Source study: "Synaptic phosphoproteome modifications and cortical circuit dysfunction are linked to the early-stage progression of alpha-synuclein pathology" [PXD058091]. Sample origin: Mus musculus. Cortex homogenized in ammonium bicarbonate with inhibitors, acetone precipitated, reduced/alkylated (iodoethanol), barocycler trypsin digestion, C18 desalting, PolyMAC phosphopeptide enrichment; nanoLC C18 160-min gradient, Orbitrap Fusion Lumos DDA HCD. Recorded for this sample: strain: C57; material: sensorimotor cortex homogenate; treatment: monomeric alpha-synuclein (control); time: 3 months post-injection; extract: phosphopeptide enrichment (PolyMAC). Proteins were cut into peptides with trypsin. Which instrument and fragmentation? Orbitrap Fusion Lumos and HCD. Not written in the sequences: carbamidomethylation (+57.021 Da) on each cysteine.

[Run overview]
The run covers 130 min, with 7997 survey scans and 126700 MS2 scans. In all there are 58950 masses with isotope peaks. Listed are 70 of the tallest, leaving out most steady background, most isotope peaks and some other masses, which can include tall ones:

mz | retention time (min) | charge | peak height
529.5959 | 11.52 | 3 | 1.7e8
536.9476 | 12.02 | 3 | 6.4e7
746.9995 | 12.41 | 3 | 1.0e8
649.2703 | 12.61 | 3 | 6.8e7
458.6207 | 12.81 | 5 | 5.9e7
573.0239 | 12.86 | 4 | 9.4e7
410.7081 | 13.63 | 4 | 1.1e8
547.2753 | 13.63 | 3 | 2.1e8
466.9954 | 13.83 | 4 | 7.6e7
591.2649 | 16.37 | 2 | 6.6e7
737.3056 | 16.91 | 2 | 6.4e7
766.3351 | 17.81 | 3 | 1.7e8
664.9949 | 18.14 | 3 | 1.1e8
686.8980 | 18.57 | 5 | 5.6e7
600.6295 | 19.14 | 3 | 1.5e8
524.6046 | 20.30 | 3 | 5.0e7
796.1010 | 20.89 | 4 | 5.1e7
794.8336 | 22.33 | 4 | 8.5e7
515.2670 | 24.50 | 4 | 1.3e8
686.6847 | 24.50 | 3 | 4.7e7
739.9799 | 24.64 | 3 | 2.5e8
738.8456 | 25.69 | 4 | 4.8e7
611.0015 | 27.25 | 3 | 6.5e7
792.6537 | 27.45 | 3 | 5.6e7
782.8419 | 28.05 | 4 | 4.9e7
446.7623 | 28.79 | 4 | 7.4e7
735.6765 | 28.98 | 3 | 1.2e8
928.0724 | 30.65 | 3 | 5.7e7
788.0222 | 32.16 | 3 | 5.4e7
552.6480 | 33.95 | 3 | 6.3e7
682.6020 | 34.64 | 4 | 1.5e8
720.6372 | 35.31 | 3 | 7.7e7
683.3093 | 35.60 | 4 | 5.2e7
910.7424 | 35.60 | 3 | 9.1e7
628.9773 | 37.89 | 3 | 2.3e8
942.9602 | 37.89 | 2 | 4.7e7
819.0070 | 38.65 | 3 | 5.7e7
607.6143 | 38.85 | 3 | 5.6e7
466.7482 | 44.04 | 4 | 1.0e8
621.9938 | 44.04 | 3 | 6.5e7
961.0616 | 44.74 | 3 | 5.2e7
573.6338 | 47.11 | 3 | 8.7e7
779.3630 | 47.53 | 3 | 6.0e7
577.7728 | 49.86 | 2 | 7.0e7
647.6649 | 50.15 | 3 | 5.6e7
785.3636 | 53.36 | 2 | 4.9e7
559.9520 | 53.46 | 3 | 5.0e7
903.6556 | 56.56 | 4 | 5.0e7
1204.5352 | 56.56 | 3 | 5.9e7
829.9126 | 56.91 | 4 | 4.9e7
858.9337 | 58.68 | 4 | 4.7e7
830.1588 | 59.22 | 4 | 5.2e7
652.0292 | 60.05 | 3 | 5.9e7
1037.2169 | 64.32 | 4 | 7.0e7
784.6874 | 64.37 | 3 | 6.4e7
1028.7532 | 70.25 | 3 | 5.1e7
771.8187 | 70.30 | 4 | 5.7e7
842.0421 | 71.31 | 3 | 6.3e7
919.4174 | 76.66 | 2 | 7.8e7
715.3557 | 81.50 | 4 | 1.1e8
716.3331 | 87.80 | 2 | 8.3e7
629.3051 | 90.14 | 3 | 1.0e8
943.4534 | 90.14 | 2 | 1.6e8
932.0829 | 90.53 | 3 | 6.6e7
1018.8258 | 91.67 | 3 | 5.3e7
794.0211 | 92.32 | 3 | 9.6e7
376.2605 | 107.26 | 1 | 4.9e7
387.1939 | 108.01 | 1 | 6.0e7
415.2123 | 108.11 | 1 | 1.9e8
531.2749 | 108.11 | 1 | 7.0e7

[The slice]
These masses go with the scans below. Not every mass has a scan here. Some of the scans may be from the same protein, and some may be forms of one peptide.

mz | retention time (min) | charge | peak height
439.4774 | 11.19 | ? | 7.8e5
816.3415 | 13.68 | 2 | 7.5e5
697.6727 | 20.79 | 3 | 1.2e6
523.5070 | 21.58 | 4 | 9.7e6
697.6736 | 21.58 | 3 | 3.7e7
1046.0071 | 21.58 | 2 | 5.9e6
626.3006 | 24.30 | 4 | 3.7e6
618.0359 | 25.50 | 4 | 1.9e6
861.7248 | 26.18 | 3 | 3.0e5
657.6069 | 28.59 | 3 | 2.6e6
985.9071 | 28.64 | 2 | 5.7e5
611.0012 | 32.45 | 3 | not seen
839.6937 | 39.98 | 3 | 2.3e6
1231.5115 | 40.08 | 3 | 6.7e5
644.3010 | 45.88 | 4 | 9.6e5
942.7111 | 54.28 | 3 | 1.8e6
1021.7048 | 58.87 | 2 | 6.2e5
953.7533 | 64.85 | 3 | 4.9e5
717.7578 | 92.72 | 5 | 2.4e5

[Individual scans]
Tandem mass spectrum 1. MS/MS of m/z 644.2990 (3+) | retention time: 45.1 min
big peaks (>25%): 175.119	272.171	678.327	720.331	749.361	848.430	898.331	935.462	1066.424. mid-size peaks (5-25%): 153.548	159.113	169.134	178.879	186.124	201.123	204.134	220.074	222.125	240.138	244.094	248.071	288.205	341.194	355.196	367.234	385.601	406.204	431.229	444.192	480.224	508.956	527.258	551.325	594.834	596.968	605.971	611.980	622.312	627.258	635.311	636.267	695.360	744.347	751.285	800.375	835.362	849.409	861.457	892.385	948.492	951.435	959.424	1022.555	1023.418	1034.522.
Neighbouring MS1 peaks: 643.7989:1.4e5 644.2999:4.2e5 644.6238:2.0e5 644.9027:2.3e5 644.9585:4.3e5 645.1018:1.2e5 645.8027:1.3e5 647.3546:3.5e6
Fragment matches: 204.134 [y2 +GK] | 341.194 [y3 +H] | 551.325 [y5 +PL] | 959.424 [y9] | 480.224 [y9^2] | 744.347 [y15^2] | 248.071 [b2 +CS] | 444.192 [b4 +PV] | 186.124 [y2-H2O] | 861.457 [y9-H3PO4] | 431.229 [y9-H3PO4^2] | 948.492 [y10-H3PO4] | 695.360 [y15-H3PO4^2] | 220.074 [a2]
Assignment: CSPVPGLSSSPSGS(ph)PLHGK [medium]; or CSPVPGLSSSPS(ph)GSPLHGK [very low]
The fragments leave the site open.
Protein: BCAS3 microtubule associated cell migration factor (Bcas3, Q8CCN5)
Probably mixed in: YTMGDAPDFDR, charge 2, m/z 644.27; its peaks: 175.119 [y1] | 720.331 [y6] | 835.362 [y7] | 892.385 [y8] | 1023.418 [y9]

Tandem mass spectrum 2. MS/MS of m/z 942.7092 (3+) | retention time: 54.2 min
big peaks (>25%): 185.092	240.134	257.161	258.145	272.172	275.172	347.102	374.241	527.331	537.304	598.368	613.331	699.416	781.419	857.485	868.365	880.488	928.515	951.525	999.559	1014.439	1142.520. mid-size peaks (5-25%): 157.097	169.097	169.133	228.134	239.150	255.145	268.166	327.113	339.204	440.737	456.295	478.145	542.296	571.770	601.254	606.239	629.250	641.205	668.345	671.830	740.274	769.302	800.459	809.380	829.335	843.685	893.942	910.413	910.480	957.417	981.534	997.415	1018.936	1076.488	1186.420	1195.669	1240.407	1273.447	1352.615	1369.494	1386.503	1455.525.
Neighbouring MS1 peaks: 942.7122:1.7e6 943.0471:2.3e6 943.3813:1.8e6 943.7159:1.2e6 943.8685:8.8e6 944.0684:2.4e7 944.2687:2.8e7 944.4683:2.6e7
Fragment matches: 275.172 [y2 +QK] | 374.241 [y3 +V] | 537.304 [y4 +Y] | 668.345 [y5 +M] | 957.417 [y7 +CE] | 1014.439 [y8 +G] | 571.770 [y9^2 +K] | 671.830 [y11^2 +SL] | 829.335 [b7] | 1240.407 [b10 +S(ph)ED] | 257.161 [y2-H2O] | 258.145 [y2-NH3] | 997.415 [y8-NH3] | 1018.936 [y17-H3PO4^2] | 1386.503 [b12-H3PO4] | 347.102 [int(GCE)] | 478.145 [int(GCEM)] | 629.250 [int(PSCFH)]
Assignment: (ac)-ASPSCFHS(ph)EDEDSLKGCEMYVQK [medium]; or (ac)-AS(ph)PSCFHSEDEDSLKGCEMYVQK [very low]
The fragments leave the site open.
Protein: cAMP-dependent protein kinase type I-beta regulatory subunit (Prkar1b, P12849)

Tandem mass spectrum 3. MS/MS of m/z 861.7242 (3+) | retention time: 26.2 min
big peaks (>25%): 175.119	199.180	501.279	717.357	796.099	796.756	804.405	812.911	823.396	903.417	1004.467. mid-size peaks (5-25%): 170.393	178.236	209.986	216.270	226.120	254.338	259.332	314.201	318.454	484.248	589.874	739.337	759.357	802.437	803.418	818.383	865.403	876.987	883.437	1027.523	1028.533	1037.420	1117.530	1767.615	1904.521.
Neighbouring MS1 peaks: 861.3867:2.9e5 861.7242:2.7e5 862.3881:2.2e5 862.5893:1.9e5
Fragment matches: 175.119 [y1 +R] | 501.279 [y4 +PQT] | 717.357 [y6 +SE] | 903.417 [y8 +GE] | 1004.467 [y9 +T] | 883.437 [b8] | 484.248 [y4-NH3] | 199.180 [a2] | 226.120 [int(PQ)]
Assignment: IISSHGCKVDNS(ph)SLTGESEPQTR as its M+1 isotope [very low]; or IISSHGCKVDNSS(ph)LTGESEPQTR as its M+1 isotope [very low]; or IISS(ph)HGCKVDNSSLTGESEPQTR as its M+1 isotope [very low]; or IIS(ph)SHGCKVDNSSLTGESEPQTR as its M+1 isotope [very low]
The fragments leave the site open.
Protein: Sodium/potassium-transporting ATPase subunit alpha-2 (Atp1a2, Q6PIE5)

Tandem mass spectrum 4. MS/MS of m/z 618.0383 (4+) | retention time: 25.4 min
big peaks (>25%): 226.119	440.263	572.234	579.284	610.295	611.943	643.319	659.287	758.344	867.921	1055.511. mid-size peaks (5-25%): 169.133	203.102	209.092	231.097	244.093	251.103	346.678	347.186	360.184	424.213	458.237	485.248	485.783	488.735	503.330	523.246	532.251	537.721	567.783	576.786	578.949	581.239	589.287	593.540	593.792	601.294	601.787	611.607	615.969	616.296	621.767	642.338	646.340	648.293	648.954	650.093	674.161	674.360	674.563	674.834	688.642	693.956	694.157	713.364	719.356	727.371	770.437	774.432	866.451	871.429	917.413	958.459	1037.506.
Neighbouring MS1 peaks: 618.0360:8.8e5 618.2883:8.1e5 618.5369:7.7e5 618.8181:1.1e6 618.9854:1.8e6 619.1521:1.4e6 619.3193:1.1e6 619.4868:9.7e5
Fragment matches: 458.237 [y4] | 643.319 [y6 +GQ] | 758.344 [y7 +D] | 871.429 [y8 +L] | 958.459 [y9 +S] | 1055.511 [y10 +P] | 576.786 [y11^2 +P] | 537.721 [b8^2] | 581.239 [b9^2 +S] | 659.287 [b11^2 +VG] | 1037.506 [y10-H2O] | 567.783 [y11-H2O^2] | 719.356 [b6-H3PO4] | 360.184 [b6-H3PO4^2] | 424.213 [b7-H3PO4^2] | 488.735 [b8-H3PO4^2] | 532.251 [b9-H3PO4^2] | 572.234 [b9-H2O^2] | 621.767 [b10-H2O^2] | 610.295 [b11-H3PO4^2] | 593.540 [precursor-H3PO4^4] | 593.792 [precursor-H3PO4^4 iso1]
Assignment: RQLS(ph)HDQESVGPPSLDGQHSSK [high]
Protein: Rho GTPase-activating protein 21 (Arhgap21, Q6DFV3)

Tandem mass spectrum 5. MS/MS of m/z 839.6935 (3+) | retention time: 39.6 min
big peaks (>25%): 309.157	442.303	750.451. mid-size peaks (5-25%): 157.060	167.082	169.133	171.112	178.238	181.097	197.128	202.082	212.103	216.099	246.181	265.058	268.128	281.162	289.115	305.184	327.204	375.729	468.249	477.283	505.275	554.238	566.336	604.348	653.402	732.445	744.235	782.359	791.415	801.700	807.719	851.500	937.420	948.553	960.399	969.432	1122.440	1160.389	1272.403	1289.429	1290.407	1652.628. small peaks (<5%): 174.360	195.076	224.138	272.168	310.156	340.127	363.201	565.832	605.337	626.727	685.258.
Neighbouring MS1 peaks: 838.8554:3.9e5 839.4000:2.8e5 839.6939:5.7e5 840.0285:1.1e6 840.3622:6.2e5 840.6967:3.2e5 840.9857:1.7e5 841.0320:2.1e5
Fragment matches: 246.181 [y2 +VK] | 442.303 [y4 +PV] | 653.402 [y6 +PN] | 327.204 [y6^2] | 750.451 [y7 +P] | 375.729 [y7^2] | 851.500 [y8 +T] | 948.553 [y9 +P] | 202.082 [b2 +SN] | 289.115 [b3 +S] | 1160.389 [b10] | 1289.429 [b11 +E] | 565.832 [y11-H3PO4^2] | 1272.403 [b11-NH3] | 169.133 [int(PV-CO)] | 197.128 [int(PV)] | 212.103 [int(PN)] | 216.099 [int(SQ)] | 265.058 [int(S(ph)P)] | 309.157 [int(PPN)] | 340.127 [int(DSH)] | 505.275 [int(PPNPV)] | 604.348 [int(PPNPVV)] | 566.336 [y11-H3PO4^2 iso1]
Assignment: SNSQCDSHDEEIS(ph)PTPPNPVVK [fairly high]
Protein: cAMP-dependent protein kinase type I-beta regulatory subunit (Prkar1b, P12849)

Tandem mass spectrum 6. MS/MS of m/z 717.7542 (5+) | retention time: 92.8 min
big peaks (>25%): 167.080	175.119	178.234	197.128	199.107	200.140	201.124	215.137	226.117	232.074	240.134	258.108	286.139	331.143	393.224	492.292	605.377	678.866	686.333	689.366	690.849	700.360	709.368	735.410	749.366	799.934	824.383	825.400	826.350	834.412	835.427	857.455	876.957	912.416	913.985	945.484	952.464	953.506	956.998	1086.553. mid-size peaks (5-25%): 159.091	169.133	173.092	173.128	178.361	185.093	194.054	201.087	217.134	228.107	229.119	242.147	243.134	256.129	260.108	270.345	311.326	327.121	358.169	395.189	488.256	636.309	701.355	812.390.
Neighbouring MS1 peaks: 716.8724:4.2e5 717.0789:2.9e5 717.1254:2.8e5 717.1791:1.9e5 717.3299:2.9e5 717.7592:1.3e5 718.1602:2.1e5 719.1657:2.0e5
Fragment matches: 175.119 [y1 +R] | 393.224 [y3 +FA] | 492.292 [y4 +V] | 605.377 [y5 +I] | 678.866 [y11^2] | 735.410 [y12^2 +I] | 799.934 [y13^2 +E] | 857.455 [y14^2 +D] | 913.985 [y15^2 +L] | 232.074 [b2 +AC] | 331.143 [b3 +V] | 826.350 [b8] | 488.256 [int(LKDM)]
Assignment: ACVVHGSDLKDMTSEQLDEILRDHTEIVFAR [fairly high]
Protein: Sodium/potassium-transporting ATPase subunit alpha-2 (Atp1a2, Q6PIE5)

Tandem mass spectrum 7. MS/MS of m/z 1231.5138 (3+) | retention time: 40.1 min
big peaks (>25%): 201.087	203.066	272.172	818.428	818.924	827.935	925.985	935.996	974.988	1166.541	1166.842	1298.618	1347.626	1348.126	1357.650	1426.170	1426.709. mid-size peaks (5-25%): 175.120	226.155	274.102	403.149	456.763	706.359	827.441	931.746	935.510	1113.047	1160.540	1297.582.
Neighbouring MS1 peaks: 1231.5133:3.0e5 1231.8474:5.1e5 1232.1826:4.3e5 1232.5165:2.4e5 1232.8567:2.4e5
Fragment matches: 175.120 [y1 +R] | 272.172 [y2 +P] | 974.988 [y16^2] | 203.066 [b2 +SD] | 274.102 [b3 +A] | 403.149 [b4 +E] | 818.428 [y14-H3PO4^2] | 925.985 [y16-H3PO4^2] | 818.924 [y14-H3PO4^2 iso1]
Assignment: SDAEEDGVTGS(ph)QDEEDSKPKAEEDEILNRS(ph)PR [very low]; or SDAEEDGVT(ph)GSQDEEDSKPKAEEDEILNRS(ph)PR [very low]
The fragments leave the site open.
Protein: Calnexin (Canx, P35564), if the peptide is right

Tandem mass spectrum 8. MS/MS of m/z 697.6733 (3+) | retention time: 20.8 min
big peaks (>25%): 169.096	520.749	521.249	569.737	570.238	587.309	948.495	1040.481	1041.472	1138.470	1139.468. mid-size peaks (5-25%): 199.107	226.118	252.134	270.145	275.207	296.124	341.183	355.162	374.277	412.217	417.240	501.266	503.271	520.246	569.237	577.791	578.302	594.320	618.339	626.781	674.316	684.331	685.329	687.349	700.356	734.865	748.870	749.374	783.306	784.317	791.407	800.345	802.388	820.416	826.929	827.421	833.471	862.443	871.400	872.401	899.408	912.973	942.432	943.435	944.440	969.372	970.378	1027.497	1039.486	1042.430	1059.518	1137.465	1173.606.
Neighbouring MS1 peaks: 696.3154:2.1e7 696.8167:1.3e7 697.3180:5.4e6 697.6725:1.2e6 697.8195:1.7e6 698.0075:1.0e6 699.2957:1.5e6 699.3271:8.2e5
Fragment matches: 275.207 [y2 +KK] | 374.277 [y3 +V] | 618.339 [y5 +ED] | 833.471 [y7 +SK] | 417.240 [y7^2] | 948.495 [y8 +D] | 1173.606 [y10 +PQ] | 587.309 [y10^2] | 700.356 [y12^2 +PE] | 169.096 [b2 +AP] | 270.145 [b3 +T] | 341.183 [b4 +A] | 412.217 [b5 +A] | 1059.518 [y9-NH3] | 578.302 [y10-H2O^2] | 734.865 [y13-H3PO4^2] | 791.407 [y14-H3PO4^2] | 826.929 [y15-H3PO4^2] | 862.443 [y16-H3PO4^2] | 912.973 [y17-H3PO4^2] | 252.134 [b3-H2O] | 594.320 [b7-H3PO4] | 820.416 [b9-H3PO4] | 355.162 [int(EPQ)]
Assignment: APTAALS(ph)PEPQDSKEDVKK [high]
Protein: Scaffold attachment factor B1 (Safb, D3YXK2) (or a close relative)

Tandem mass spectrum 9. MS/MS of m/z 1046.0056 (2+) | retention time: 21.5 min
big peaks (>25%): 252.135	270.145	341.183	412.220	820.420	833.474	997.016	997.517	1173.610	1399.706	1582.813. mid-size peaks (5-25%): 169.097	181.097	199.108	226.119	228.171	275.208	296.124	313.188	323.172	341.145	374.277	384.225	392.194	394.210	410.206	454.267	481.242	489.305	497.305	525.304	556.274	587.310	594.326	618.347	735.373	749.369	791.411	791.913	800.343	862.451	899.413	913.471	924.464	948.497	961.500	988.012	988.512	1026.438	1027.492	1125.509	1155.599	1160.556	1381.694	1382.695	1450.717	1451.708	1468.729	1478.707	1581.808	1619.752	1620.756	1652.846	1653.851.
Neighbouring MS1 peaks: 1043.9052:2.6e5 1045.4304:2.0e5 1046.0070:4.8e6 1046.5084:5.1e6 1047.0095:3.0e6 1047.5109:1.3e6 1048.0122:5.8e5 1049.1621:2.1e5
Same neutral mass as scan 8, in a different charge state. The peaks in common include scan 8's b5, y2, y3, y5, y7, y8, y10 and y10^2.
Fragment matches: 275.208 [y2 +KK] | 374.277 [y3 +V] | 489.305 [y4 +D] | 618.347 [y5 +E] | 833.474 [y7 +SK] | 948.497 [y8 +D] | 1173.610 [y10 +PQ] | 587.310 [y10^2] | 1399.706 [y12 +PE] | 169.097 [b2 +AP] | 270.145 [b3 +T] | 341.183 [b4 +A] | 412.220 [b5 +A] | 525.304 [b6 +L] | 1155.599 [y10-H2O] | 1381.694 [y12-H2O] | 1468.729 [y13-H3PO4] | 1581.808 [y14-H3PO4] | 791.411 [y14-H3PO4^2] | 1652.846 [y15-H3PO4] | 862.451 [y16-H3PO4^2] | 961.500 [y18-H3PO4^2] | 252.135 [b3-H2O] | 323.172 [b4-H2O] | 394.210 [b5-H2O] | 594.326 [b7-H3PO4] | 820.420 [b9-H3PO4] | 1125.509 [b11-H2O] | 1160.556 [b12-H3PO4] | 1619.752 [b16-H3PO4] | 313.188 [a4] | 384.225 [a5] | 497.305 [a6] | 997.016 [precursor-H3PO4^2] | 181.097 [int(PT-H2O)] | 199.108 [int(PT)] | 226.119 [int(PQ)] | 228.171 [int(VK)] | 341.145 [int(PQD)] | 454.267 [int(PTAAL)] | 556.274 [int(PQDSK)] | 791.913 [y14-H3PO4^2 iso1] | 997.517 [precursor-H3PO4^2 iso1] | 1382.695 [y12-H2O iso1] | 1582.813 [y14-H3PO4 iso1] | 1620.756 [b16-H3PO4 iso1] | 1653.851 [y15-H3PO4 iso1]
Assignment: APTAALS(ph)PEPQDSKEDVKK [high]
Protein: Scaffold attachment factor B1 (Safb, D3YXK2) (or a close relative)

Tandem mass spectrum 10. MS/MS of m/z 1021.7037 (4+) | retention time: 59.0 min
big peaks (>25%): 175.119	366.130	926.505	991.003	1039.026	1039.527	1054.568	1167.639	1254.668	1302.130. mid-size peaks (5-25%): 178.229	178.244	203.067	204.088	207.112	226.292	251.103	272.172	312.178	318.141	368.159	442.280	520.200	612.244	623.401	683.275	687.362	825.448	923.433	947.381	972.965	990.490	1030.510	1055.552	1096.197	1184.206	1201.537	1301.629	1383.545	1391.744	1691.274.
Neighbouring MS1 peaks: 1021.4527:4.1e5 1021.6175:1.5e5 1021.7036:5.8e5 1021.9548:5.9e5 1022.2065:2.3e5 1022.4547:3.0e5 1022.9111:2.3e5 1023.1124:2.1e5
Fragment matches: 175.119 [y1 +R] | 312.178 [y2 +H] | 623.401 [y5 +VVI] | 825.448 [y7 +SD] | 926.505 [y8 +T] | 1054.568 [y9 +Q] | 1167.639 [y10 +L] | 1254.668 [y11 +S] | 1391.744 [y12 +H] | 990.490 [y18^2] | 1039.026 [y19^2 +P] | 1691.274 [y32^2] | 203.067 [b2 +SD] | 366.130 [b3 +Y] | 687.362 [y12-H2O^2] | 1030.510 [y19-NH3^2] | 1301.629 [y25-H3PO4^2] | 520.200 [b5-H2O] | 683.275 [b6-H2O] | 612.244 [b11-NH3^2] | 251.103 [int(YS)] | 1039.527 [y19^2 iso1] | 1302.130 [y25-H3PO4^2 iso1]
Assignment: SDYATYSNSNHAAPSSNAS(ph)PPEGFASHSLQTSDVVIHR as its M+2 isotope [very low]; or SDYATYSNSNHAAPS(ph)SNASPPEGFASHSLQTSDVVIHR as its M+2 isotope [very low]; or SDYATYSNSNHAAPSS(ph)NASPPEGFASHSLQTSDVVIHR as its M+2 isotope [very low]; or SDYATYS(ph)N(deam)SNHAAPSSNASPPEGFASHSLQTSDVVIHR as its M+1 isotope [very low]
Protein: Membrane-associated guanylate kinase, WW and PDZ domain-containing protein 2 (Magi2, Q9WVQ1), if the peptide is right

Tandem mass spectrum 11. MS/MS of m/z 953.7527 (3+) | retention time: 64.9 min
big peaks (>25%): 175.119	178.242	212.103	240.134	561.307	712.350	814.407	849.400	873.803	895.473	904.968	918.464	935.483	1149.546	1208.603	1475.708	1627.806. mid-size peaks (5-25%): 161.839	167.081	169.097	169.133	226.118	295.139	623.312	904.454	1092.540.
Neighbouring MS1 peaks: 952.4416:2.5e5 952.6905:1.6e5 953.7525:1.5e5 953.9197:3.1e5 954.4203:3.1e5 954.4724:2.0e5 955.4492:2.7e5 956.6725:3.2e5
Fragment matches: 175.119 [y1 +R] | 712.350 [y6] | 849.400 [y7 +H] | 1092.540 [y10 +GSV] | 1149.546 [y11 +G] | 1627.806 [y17] | 814.407 [y17^2] | 623.312 [y12-NH3^2] | 212.103 [int(GPG)]
Assignment: LPNTYPNS(ph)PS(ph)PGPGGLGGSVHYATMAR as its M+1 isotope [very low]; or LPNT(ph)YPNS(ph)PSPGPGGLGGSVHYATMAR as its M+1 isotope [very low]; or LPNT(ph)YPNSPS(ph)PGPGGLGGSVHYATMAR as its M+1 isotope [very low]; or LPNTY(ph)PNS(ph)PSPGPGGLGGSVHYATMAR as its M+1 isotope [very low]
The fragments leave the site open.
Protein: Dedicator of cytokinesis protein 7 (Dock7, Q8R1A4), if the peptide is right

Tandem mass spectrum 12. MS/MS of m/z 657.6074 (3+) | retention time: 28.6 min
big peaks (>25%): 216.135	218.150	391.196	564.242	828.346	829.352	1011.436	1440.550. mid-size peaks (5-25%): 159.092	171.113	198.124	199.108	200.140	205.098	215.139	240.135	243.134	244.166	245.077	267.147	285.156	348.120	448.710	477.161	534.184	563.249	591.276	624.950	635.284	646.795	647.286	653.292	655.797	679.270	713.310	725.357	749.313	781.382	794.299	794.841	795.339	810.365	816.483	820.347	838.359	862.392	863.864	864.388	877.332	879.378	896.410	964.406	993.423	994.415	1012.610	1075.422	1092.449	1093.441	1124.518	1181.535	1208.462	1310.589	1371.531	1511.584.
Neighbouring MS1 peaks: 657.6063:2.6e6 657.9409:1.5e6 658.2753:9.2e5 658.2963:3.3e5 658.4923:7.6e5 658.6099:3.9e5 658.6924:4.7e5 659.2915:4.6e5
Fragment matches: 218.150 [y2 +AK] | 781.382 [y6] | 391.196 [y6^2] | 896.410 [y7 +D] | 448.710 [y7^2] | 1011.436 [y8 +D] | 1124.518 [y9 +L] | 1181.535 [y10 +G] | 591.276 [y10^2] | 1310.589 [y11 +E] | 655.797 [y11^2] | 713.310 [y12^2 +D] | 794.841 [y13^2 +Y] | 216.135 [b2 +SK] | 877.332 [b14^2] | 200.140 [y2-H2O] | 879.378 [y7-NH3] | 993.423 [y8-H2O] | 994.415 [y8-NH3] | 646.795 [y11-H2O^2] | 647.286 [y11-NH3^2] | 829.352 [y14-H3PO4^2] | 198.124 [b2-H2O] | 199.108 [b2-NH3] | 285.156 [b3-H3PO4] | 563.249 [b5-H3PO4] | 749.313 [b7-H3PO4] | 862.392 [b8-H3PO4] | 1092.449 [b10-H3PO4] | 828.346 [b14-H3PO4^2] | 863.864 [b15-H3PO4^2] | 624.950 [precursor-H3PO4^3] | 171.113 [int(GL)] | 245.077 [int(DE)] | 564.242 [int(DYRE)] | 795.339 [y13^2 iso1]
Assignment: SKS(ph)YDEGLDDYREDAK [fairly high]; or S(ph)KSYDEGLDDYREDAK [very low]
The fragments leave the site open.
Protein: Rho GTPase-activating protein 21 (Arhgap21, Q6DFV3)

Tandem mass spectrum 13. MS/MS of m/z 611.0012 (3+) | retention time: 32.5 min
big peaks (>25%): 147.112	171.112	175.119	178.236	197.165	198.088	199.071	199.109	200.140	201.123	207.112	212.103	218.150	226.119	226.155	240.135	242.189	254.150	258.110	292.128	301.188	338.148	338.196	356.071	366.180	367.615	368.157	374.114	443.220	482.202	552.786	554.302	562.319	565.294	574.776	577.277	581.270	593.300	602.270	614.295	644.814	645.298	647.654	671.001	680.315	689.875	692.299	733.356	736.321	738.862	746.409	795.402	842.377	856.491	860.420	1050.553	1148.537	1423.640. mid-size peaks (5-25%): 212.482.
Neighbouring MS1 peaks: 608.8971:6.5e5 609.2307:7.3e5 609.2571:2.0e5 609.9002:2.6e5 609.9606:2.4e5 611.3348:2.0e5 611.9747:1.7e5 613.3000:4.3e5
Fragment matches: 147.112 [y1 +K] | 301.188 [y3 +GP] | 1148.537 [y10] | 574.776 [y10^2] | 738.862 [y14^2] | 795.402 [y15^2 +I] | 242.189 [b2 +KL] | 226.155 [y2-H2O] | 1050.553 [y10-H3PO4] | 689.875 [y14-H3PO4^2] | 746.409 [y15-H3PO4^2]
Assignment: KLIGTAVPQRTS(ph)PTGPK [low]; or KLIGTAVPQRTSPT(ph)GPK [very low]; or KLIGTAVPQRT(ph)SPTGPK [very low]
The fragments leave the site open.
Protein: Microtubule-associated protein RP/EB family member 3 (Mapre3, Q6PER3)

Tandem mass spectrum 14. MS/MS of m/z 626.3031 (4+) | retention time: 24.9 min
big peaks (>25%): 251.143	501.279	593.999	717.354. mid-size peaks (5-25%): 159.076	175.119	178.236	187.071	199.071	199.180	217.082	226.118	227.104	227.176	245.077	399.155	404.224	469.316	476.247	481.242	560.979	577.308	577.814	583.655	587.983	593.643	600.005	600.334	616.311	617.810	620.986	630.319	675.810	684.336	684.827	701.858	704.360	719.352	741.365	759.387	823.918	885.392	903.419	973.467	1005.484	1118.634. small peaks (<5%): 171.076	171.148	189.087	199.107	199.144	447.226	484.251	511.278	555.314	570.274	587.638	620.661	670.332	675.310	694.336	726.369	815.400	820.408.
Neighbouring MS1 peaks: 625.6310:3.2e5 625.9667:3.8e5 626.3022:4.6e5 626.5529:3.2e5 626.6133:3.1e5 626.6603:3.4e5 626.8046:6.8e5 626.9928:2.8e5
Fragment matches: 175.119 [y1 +R] | 404.224 [y3 +QT] | 501.279 [y4 +P] | 251.143 [y4^2] | 630.319 [y5 +E] | 717.354 [y6 +S] | 903.419 [y8 +GE] | 227.176 [b2 +II] | 484.251 [y4-NH3] | 577.308 [b6-H2O] | 199.180 [a2]
Assignment: IISSHGCKVDNSSLTGESEPQTR [fairly high]
Protein: Sodium/potassium-transporting ATPase subunit alpha-2 (Atp1a2, Q6PIE5)

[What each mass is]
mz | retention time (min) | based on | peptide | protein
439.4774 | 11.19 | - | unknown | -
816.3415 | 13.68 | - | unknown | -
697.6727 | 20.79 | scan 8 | APTAALS(ph)PEPQDSKEDVKK | Safb (or a close relative)
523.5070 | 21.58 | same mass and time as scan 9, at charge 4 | APTAALS(ph)PEPQDSKEDVKK | Safb (or a close relative)
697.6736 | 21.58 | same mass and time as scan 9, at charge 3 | APTAALS(ph)PEPQDSKEDVKK | Safb (or a close relative)
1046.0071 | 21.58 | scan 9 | APTAALS(ph)PEPQDSKEDVKK | Safb (or a close relative)
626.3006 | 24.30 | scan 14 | IISSHGCKVDNSSLTGESEPQTR | Atp1a2
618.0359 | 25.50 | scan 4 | RQLS(ph)HDQESVGPPSLDGQHSSK | Arhgap21
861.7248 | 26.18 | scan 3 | IISSHGCKVDNS(ph)SLTGESEPQTR as its M+1 isotope (site uncertain) | Atp1a2
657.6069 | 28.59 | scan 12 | SKS(ph)YDEGLDDYREDAK (site uncertain) | Arhgap21
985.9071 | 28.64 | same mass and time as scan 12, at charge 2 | SKS(ph)YDEGLDDYREDAK (site uncertain) | Arhgap21
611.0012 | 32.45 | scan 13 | KLIGTAVPQRTS(ph)PTGPK (site uncertain) | Mapre3
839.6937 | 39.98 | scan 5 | SNSQCDSHDEEIS(ph)PTPPNPVVK | Prkar1b
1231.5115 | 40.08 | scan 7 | SDAEEDGVTGS(ph)QDEEDSKPKAEEDEILNRS(ph)PR (only a guess) | Canx, if the peptide is right
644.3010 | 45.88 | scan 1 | CSPVPGLSSSPSGS(ph)PLHGK (site uncertain) | Bcas3
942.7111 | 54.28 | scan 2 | (ac)-ASPSCFHS(ph)EDEDSLKGCEMYVQK (site uncertain) | Prkar1b
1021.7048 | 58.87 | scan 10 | SDYATYSNSNHAAPSSNAS(ph)PPEGFASHSLQTSDVVIHR as its M+2 isotope (only a guess) | Magi2, if the peptide is right
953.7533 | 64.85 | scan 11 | LPNTYPNS(ph)PS(ph)PGPGGLGGSVHYATMAR as its M+1 isotope (only a guess) | Dock7, if the peptide is right
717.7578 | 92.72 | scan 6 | ACVVHGSDLKDMTSEQLDEILRDHTEIVFAR | Atp1a2

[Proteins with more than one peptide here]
- Scans 2 and 5: 2 peptides of cAMP-dependent protein kinase type I-beta regulatory subunit (Prkar1b, P12849). These scans cover residues 2-24 and 71-92 of its 381 residues.
- Scans 3, 6 and 14: 2 peptides of Sodium/potassium-transporting ATPase subunit alpha-2 (Atp1a2, Q6PIE5). These scans cover residues 203-225 and 659-689 of its 1020 residues.
- Scans 4 and 12: 2 peptides of Rho GTPase-activating protein 21 (Arhgap21, Q6DFV3). These scans cover residues 848-869 and 873-888 of its 1945 residues.